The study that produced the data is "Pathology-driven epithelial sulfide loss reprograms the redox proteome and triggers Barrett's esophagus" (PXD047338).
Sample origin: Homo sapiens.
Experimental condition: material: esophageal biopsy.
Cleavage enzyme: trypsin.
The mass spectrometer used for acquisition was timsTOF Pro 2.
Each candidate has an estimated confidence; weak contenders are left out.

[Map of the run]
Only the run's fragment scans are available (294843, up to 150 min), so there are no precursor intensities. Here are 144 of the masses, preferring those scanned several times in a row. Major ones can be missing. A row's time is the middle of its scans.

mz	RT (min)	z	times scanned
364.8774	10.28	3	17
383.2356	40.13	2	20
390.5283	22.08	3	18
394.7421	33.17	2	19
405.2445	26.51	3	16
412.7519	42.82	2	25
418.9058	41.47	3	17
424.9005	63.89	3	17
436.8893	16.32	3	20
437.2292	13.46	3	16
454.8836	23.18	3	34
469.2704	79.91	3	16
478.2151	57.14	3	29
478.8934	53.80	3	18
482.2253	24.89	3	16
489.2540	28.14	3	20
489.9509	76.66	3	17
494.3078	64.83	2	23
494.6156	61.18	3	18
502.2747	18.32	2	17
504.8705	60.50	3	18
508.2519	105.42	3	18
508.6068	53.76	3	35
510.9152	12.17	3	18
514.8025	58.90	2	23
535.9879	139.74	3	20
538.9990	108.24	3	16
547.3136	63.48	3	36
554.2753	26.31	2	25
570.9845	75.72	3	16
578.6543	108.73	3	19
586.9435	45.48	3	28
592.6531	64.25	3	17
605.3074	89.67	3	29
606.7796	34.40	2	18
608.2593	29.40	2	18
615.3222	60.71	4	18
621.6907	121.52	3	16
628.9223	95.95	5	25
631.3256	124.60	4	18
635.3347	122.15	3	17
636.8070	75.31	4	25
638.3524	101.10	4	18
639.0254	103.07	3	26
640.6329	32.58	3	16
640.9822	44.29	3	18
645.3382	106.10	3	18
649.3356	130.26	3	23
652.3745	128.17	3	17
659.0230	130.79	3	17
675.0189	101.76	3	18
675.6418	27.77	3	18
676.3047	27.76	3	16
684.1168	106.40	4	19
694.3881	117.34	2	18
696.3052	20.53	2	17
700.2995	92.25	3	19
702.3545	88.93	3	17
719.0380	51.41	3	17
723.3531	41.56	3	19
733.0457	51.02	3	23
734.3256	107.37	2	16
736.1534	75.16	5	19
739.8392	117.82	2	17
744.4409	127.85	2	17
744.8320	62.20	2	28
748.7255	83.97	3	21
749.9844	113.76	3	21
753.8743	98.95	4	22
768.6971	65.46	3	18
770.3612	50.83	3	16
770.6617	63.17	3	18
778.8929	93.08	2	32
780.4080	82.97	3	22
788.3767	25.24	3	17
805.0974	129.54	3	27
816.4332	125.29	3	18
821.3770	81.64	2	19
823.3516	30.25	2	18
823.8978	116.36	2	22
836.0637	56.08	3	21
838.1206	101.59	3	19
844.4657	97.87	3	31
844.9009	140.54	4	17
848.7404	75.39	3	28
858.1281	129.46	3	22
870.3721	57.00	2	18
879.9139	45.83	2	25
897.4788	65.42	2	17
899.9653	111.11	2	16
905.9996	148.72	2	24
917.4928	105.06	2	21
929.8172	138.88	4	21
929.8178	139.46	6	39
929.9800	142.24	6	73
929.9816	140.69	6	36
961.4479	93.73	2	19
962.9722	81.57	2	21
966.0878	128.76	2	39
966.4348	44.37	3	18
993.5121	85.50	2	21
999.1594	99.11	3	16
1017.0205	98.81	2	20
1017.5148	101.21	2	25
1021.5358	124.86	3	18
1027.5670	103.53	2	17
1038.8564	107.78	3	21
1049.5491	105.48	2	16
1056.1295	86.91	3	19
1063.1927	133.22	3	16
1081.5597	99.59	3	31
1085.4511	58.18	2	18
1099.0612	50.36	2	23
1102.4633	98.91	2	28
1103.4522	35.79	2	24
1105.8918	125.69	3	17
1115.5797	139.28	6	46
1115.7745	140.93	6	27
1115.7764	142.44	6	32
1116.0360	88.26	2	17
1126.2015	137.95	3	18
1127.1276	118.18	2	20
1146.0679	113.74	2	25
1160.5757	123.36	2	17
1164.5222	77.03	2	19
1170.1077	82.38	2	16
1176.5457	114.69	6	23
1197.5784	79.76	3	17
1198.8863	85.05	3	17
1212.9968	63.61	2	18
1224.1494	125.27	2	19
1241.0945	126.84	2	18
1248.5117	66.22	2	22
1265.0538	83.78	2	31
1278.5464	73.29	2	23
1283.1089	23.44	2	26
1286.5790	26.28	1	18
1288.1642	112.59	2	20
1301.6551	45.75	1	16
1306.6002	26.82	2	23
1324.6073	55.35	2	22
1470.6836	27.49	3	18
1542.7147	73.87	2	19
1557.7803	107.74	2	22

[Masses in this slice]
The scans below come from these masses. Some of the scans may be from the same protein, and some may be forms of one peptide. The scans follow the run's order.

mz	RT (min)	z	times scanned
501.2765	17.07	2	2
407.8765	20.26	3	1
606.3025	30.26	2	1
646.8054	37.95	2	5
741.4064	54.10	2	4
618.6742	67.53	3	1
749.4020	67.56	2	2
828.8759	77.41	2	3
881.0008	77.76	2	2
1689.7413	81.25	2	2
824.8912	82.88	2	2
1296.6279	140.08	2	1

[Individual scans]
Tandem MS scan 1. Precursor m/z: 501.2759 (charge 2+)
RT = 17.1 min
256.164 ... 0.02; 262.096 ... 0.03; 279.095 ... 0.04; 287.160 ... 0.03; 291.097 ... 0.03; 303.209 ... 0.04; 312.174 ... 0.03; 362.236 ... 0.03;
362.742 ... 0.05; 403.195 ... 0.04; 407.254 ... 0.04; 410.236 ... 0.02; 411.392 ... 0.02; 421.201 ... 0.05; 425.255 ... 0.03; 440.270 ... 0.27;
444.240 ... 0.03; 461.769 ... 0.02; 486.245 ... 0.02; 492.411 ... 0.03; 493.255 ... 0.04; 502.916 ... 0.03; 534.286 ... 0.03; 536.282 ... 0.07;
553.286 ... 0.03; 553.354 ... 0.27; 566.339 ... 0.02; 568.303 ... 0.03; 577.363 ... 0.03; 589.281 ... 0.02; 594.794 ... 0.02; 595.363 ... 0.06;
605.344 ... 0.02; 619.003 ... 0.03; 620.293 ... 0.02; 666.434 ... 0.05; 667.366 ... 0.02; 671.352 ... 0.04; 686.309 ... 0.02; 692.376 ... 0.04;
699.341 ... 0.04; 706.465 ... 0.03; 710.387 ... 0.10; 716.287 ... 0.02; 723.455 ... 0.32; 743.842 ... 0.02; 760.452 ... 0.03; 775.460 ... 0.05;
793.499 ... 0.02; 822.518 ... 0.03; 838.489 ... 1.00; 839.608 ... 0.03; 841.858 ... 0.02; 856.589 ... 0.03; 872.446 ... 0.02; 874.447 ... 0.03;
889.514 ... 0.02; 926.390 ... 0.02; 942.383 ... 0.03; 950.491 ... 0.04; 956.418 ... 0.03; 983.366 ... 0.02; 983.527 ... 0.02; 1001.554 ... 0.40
Sequences that fit: unknown

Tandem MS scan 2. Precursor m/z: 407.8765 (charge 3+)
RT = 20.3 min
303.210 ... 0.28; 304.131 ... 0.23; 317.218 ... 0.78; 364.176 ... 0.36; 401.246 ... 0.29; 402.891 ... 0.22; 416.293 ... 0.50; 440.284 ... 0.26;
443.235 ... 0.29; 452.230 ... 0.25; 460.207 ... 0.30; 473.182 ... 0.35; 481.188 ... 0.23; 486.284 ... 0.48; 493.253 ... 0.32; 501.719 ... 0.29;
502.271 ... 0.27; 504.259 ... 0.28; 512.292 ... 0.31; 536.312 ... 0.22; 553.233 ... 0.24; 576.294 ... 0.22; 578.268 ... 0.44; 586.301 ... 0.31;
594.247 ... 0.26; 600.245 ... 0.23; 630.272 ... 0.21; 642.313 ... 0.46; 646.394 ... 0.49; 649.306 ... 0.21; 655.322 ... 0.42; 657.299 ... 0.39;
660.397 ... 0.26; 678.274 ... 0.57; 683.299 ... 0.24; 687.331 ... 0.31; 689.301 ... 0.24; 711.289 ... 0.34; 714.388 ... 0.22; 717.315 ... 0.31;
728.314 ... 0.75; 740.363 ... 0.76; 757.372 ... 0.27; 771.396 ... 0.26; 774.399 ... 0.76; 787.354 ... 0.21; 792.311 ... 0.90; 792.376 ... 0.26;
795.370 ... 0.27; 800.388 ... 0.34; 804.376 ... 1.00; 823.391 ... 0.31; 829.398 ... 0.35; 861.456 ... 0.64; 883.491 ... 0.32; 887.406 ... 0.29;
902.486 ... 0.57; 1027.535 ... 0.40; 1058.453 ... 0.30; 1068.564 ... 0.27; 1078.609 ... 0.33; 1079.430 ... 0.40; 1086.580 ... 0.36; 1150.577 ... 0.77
Sequences that fit:
#1 AM(ox)TKDN(deam)NLLGK: 0.85
#2 AM(ox)TKDNN(deam)LLGK: 0.10
Same sequence; the site is what is uncertain.
Source protein: Heat shock cognate 71 kDa protein (HSPA8, P11142) (or a close relative)
Assigned peaks for the first candidate:
792.311	b7
317.218	y3
1150.577	y10
774.399	y7
728.314	b7-CH4SO
678.274	b6
902.486	y8
1086.580	y10-CH4SO
443.235	y8-NH3++
887.406	b8-H2O
757.372	y7-NH3
502.271	y9++

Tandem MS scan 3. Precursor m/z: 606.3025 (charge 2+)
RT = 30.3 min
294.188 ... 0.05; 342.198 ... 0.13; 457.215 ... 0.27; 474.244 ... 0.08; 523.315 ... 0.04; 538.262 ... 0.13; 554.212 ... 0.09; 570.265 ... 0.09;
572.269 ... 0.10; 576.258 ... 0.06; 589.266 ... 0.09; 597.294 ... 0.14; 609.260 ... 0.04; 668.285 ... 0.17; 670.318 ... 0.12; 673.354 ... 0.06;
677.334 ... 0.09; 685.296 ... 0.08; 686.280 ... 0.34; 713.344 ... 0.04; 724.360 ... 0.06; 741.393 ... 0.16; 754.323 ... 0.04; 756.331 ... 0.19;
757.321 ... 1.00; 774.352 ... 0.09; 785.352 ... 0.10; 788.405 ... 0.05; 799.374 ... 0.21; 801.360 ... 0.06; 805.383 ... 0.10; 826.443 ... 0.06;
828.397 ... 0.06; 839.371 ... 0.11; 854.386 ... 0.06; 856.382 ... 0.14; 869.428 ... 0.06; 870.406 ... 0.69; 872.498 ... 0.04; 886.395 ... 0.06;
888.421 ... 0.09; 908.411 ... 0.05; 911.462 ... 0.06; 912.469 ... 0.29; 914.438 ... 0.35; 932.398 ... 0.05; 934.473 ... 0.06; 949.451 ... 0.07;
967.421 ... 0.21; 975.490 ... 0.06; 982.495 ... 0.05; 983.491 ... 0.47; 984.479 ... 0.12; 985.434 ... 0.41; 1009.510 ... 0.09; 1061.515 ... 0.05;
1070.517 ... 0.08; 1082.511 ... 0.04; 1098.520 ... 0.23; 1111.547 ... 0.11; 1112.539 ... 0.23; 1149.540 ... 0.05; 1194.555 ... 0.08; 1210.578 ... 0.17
Sequences that fit:
#1 VEIIAN(-nh3)DQGNR: 0.55
#2 VEILAN(-nh3)DQGNR: 0.15
#3 anything else: 0.30
I/L variants: identical fragment masses.
Source protein: Heat shock cognate 71 kDa protein (HSPA8, P11142) (or a close relative), if the peptide is right
Assigned peaks for the first candidate:
757.321	y7
870.406	y8
983.491	y9
686.280	y6
457.215	y4-NH3
1112.539	y10
668.285	y6-H2O
597.294	prec-H2O++
342.198	b3
589.266	y5
474.244	y4

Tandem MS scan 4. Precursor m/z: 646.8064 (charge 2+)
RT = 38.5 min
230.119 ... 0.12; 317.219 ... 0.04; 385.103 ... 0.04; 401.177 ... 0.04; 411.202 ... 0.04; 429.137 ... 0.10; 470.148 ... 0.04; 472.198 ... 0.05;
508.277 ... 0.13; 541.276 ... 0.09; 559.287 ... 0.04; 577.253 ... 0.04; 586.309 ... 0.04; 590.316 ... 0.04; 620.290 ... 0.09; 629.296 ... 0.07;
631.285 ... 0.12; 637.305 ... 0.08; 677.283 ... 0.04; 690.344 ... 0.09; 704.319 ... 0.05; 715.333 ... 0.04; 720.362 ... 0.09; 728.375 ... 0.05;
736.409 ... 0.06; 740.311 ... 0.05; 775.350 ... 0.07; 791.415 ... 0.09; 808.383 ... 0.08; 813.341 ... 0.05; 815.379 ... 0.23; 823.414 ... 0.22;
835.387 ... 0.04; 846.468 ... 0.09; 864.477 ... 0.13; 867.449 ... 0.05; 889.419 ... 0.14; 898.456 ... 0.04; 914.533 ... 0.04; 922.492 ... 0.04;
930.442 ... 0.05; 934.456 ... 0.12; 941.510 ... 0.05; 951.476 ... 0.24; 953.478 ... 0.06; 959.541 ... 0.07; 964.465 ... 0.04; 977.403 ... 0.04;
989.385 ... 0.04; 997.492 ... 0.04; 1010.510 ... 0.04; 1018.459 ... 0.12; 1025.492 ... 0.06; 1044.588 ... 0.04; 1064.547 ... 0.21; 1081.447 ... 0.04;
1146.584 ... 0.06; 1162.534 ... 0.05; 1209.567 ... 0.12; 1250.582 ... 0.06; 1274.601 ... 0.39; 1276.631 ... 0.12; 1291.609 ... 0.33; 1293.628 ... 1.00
Sequences that fit:
#1 M(ox)KEIAEAYLGK, carrying an aluminium ion in place of three protons (+23.958 Da) at an undetermined site: 0.40
#2 anything else: 0.60
Source protein: Heat shock cognate 71 kDa protein (HSPA8, P11142), if the peptide is right
Assigned peaks:
775.350	y7
1025.492	b9-CH4SO
704.319	y6
813.341	b7
317.219	y3

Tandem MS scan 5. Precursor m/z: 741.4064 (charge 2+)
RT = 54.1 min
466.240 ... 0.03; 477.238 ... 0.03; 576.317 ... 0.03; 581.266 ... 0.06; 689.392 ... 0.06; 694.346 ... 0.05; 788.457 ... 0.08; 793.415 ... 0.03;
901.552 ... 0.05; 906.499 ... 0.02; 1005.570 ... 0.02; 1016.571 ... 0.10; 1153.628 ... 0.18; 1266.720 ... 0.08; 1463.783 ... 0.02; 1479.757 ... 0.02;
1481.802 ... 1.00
Sequences that fit:
#1 SQIHDIVLVGGSTR: 0.99
Source protein: Heat shock cognate 71 kDa protein (HSPA8, P11142)
Assigned peaks:
1481.802	prec
1153.628	y11
1016.571	y10
788.457	y8
1266.720	y12
689.392	y7
581.266	b5
901.552	y9
694.346	b6
477.238	y5
793.415	b7
576.317	y6
466.240	b4
906.499	b8
1005.570	b9

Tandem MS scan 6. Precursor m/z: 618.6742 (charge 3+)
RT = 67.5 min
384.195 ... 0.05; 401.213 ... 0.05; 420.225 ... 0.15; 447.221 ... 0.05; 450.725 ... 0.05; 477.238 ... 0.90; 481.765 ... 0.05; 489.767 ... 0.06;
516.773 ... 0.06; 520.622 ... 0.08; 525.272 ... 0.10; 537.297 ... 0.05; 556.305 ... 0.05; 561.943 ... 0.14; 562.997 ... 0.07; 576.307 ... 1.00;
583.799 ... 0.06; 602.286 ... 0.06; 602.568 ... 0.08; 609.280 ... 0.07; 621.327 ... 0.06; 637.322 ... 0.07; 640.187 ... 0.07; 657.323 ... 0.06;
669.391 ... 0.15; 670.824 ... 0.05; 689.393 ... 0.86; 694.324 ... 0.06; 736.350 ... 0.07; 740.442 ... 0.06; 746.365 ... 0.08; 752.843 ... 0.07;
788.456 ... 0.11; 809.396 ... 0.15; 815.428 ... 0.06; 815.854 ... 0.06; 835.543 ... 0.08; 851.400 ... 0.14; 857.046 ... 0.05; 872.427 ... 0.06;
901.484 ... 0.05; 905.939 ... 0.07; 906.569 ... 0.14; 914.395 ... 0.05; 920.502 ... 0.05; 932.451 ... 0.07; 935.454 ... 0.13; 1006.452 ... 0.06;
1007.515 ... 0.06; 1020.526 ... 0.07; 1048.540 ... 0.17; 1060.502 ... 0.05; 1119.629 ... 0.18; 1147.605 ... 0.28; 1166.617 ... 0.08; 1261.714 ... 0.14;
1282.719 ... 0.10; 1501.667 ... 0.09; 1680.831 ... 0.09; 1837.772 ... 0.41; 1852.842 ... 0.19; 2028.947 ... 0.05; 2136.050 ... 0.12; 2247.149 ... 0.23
Sequences that fit:
#1 LDKSQIH(ox)DIVLVGGSTR: 0.35
#2 anything else: 0.65
Source protein: Heat shock cognate 71 kDa protein (HSPA8, P11142), if the peptide is right
Assigned peaks:
576.307	y6
477.238	y5
689.393	y7
1147.605	b10-H2O
1048.540	b9-H2O
420.225	y4
935.454	b8-H2O
788.456	y8
525.272	b9-NH3++
1282.719	y12

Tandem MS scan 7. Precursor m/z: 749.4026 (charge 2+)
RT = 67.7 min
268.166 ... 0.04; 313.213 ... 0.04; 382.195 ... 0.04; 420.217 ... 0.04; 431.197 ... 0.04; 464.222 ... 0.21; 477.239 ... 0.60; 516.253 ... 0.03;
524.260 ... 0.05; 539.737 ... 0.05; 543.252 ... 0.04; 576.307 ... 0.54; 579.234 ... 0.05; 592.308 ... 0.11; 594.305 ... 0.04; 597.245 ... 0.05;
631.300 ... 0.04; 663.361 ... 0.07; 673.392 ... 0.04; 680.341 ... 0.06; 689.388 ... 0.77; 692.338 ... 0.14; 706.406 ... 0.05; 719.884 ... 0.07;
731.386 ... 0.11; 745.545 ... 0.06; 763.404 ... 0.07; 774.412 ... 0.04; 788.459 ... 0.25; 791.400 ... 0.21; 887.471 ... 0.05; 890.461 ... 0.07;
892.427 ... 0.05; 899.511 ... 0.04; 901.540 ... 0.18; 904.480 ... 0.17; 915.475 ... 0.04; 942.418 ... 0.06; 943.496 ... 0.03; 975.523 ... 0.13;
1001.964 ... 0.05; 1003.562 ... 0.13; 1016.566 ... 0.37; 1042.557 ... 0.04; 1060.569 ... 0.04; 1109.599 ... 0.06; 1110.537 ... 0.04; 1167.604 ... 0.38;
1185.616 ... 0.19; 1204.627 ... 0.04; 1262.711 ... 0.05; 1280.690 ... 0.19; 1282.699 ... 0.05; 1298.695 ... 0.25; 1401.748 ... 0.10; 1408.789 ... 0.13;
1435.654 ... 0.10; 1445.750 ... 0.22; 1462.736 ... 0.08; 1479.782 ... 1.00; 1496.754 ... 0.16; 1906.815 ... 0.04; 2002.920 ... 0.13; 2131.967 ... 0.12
Against scan 5, this peptide measures about 15.99 Da heavier. Recurring here: scan 5's y5, y6, y7, y8, y9 and y10. Shifted by that mass: that scan's y12 to 1282.699.
Sequences that fit:
#1 SQIH(ox)DIVLVGGSTR: 0.70
#2 anything else: 0.30
Source protein: Heat shock cognate 71 kDa protein (HSPA8, P11142), if the peptide is right
Assigned peaks:
689.388	y7
477.239	y5
576.307	y6
1016.566	y10
788.459	y8
464.222	b4-H2O
791.400	b7-H2O
901.540	y9
904.480	b8-H2O
692.338	b6-H2O
1282.699	y12
1060.569	b10-H2O
420.217	y4
1204.627	b12-H2O

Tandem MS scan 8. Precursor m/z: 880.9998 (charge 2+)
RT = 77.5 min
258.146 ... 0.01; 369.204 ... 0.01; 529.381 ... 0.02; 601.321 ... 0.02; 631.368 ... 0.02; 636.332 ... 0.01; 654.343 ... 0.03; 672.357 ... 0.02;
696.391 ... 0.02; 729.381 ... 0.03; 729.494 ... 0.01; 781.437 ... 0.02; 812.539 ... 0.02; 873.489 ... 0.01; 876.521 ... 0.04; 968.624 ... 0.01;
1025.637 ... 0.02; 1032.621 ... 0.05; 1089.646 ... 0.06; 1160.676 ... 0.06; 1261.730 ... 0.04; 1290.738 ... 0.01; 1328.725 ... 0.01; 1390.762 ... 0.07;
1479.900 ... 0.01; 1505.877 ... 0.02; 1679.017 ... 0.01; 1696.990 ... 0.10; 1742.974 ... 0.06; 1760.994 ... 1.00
Sequences that fit:
#1 SLGIETAGGVM(ox)TVLIKR: 0.99
Source protein: Heat shock cognate 71 kDa protein (HSPA8, P11142)
Assigned peaks:
1760.994	prec
1390.762	y13
1089.646	y10
1160.676	y11
1032.621	y9
876.521	y7
1261.730	y12
654.343	b7-H2O
729.381	b8
631.368	y12++
529.381	y4
812.539	y7-CH4SO
601.321	b6
672.357	b7
729.494	y6
968.624	y9-CH4SO
258.146	b3

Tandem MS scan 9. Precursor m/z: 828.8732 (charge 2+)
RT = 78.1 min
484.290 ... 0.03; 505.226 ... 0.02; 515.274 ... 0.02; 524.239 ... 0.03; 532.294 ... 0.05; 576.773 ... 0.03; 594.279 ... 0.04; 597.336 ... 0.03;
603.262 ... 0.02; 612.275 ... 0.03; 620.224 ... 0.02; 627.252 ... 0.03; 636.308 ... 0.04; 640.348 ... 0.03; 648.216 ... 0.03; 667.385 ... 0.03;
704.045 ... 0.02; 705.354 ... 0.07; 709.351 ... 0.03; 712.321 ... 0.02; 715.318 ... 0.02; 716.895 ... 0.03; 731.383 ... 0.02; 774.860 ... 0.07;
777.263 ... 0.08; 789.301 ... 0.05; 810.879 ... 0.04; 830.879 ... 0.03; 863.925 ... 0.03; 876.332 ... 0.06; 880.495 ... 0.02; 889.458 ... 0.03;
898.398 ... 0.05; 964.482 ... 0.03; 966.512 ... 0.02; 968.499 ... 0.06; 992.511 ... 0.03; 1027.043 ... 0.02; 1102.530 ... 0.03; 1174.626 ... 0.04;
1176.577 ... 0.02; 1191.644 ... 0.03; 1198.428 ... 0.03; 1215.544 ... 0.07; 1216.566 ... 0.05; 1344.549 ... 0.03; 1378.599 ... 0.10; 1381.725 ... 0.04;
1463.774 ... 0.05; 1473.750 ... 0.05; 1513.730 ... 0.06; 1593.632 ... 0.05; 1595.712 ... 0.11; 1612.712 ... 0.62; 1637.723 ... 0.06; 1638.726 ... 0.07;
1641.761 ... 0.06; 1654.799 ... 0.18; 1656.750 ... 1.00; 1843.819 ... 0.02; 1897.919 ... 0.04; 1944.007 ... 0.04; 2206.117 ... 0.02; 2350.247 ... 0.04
Sequences that fit: not identified

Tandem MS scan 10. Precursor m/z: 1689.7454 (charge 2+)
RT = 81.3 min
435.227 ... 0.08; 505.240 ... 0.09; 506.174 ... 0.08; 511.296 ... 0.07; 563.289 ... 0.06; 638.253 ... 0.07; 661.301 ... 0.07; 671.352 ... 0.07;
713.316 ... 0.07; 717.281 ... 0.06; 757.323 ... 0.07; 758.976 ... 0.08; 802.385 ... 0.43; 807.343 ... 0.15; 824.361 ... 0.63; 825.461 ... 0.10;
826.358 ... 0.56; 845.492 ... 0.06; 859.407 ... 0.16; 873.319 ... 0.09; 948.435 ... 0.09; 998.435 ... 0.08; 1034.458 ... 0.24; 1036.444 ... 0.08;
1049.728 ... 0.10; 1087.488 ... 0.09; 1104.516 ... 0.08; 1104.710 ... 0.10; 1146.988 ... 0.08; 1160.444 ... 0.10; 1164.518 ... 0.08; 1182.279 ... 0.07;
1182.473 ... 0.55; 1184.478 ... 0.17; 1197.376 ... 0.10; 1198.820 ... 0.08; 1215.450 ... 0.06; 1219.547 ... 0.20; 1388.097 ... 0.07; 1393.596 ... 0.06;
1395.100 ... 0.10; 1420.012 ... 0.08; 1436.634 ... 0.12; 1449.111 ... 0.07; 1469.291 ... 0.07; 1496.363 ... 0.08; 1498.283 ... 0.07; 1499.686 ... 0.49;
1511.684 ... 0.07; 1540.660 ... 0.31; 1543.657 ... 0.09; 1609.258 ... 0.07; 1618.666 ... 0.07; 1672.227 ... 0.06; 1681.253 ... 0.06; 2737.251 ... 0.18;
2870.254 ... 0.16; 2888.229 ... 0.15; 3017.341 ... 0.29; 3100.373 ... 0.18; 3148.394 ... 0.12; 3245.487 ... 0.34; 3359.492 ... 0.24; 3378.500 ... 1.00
Sequences that fit:
#1 LYQSAGGM(ox)PGGM(ox)PGGFPGGGAPPSGGASSGPTIEEVD: 0.90
Source protein: Heat shock cognate 71 kDa protein (HSPA8, P11142)
Assigned peaks:
3378.500	prec
824.361	b8
1499.686	y16
802.385	y7
3245.487	b36
1540.660	b16
3017.341	b34
859.407	y8
2870.254	b33-H2O
807.343	b8-NH3
1104.516	y11
1393.596	b15
563.289	b5
1681.253	prec-NH3++

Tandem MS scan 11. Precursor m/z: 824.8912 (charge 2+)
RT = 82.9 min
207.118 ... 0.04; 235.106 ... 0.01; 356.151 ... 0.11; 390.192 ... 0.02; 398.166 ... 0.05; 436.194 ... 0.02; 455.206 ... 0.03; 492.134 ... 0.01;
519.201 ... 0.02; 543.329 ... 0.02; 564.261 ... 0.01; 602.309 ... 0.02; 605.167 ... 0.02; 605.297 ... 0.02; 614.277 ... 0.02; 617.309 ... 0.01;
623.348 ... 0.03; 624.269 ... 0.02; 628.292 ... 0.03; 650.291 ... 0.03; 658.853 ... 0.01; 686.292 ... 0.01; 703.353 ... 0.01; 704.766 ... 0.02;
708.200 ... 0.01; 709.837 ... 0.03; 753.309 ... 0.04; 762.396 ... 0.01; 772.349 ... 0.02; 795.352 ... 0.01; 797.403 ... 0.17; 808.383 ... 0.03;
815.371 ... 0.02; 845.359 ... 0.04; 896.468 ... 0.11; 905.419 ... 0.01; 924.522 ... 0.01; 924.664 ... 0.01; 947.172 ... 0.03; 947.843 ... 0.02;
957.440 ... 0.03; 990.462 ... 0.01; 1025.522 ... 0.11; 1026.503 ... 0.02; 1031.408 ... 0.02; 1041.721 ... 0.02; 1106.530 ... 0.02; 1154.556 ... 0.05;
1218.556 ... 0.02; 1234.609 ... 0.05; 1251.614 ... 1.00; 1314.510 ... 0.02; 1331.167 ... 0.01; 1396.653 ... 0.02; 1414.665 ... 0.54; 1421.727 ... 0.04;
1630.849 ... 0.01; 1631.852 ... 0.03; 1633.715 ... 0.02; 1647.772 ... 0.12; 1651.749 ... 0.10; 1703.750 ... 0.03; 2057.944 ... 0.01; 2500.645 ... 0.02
Sequences that fit:
#1 SFYPEEVSSM(diox)VLTK: 0.85
#2 anything else: 0.15
Source protein: Heat shock cognate 71 kDa protein (HSPA8, P11142)
Assigned peaks:
1251.614	y11
1414.665	y12
797.403	y7
896.468	y8
1025.522	y9
1154.556	y10
398.166	b3
1234.609	y11-NH3
753.309	b6
623.348	y5
1396.653	y12-H2O
624.269	b5
617.309	y11-H2O++
235.106	b2

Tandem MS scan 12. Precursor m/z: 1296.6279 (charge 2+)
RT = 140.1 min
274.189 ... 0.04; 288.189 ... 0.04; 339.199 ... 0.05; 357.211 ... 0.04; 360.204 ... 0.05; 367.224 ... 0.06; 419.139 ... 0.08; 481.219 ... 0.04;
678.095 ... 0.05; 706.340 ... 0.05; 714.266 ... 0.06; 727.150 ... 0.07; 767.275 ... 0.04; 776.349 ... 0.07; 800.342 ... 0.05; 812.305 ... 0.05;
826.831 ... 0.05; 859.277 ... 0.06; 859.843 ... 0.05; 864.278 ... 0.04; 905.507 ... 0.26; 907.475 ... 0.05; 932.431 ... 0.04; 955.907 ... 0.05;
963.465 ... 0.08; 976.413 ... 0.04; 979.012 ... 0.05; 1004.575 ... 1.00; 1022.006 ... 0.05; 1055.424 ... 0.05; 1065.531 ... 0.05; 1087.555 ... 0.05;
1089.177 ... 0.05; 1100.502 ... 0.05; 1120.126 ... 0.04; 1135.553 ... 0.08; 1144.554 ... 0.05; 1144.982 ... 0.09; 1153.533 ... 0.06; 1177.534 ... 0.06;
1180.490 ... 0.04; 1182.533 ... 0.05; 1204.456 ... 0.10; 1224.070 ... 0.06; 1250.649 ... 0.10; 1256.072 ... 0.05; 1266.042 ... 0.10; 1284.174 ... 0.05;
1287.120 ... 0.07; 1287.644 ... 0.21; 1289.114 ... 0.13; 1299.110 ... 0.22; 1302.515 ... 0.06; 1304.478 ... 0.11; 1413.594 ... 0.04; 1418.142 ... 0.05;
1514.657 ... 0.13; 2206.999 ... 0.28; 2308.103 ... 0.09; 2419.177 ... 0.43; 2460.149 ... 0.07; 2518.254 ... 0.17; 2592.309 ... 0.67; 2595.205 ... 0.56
Sequences that fit: unknown

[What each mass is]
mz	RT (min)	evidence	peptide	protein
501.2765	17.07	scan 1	unknown	-
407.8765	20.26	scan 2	AM(ox)TKDN(deam)NLLGK (site uncertain)	HSPA8 (or a close relative)
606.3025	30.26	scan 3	VEIIAN(-nh3)DQGNR (uncertain)	HSPA8 (or a close relative), if the peptide is right
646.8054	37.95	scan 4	M(ox)KEIAEAYLGK with an aluminium ion in place of three protons (+23.958 Da); the site is not settled (only a guess)	HSPA8, if the peptide is right
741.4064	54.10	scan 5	SQIHDIVLVGGSTR	HSPA8
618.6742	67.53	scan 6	LDKSQIH(ox)DIVLVGGSTR (only a guess)	HSPA8, if the peptide is right
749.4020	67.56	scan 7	SQIH(ox)DIVLVGGSTR (uncertain)	HSPA8, if the peptide is right
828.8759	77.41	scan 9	unknown	-
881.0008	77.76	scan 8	SLGIETAGGVM(ox)TVLIKR	HSPA8
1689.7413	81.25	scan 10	LYQSAGGM(ox)PGGM(ox)PGGFPGGGAPPSGGASSGPTIEEVD	HSPA8
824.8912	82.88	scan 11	SFYPEEVSSM(diox)VLTK	HSPA8
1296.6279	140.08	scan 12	unknown	-

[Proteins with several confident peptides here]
- Scans 2, 5, 8, 10 and 11: 5 peptides of Heat shock cognate 71 kDa protein (HSPA8, P11142). These scans cover residues 113-126, 329-342, 400-416, 448-458 and 610-646 of its 646 residues. 1 of the peptides could also come from a close relative. Scans 3, 4, 6 and 7 may belong here too.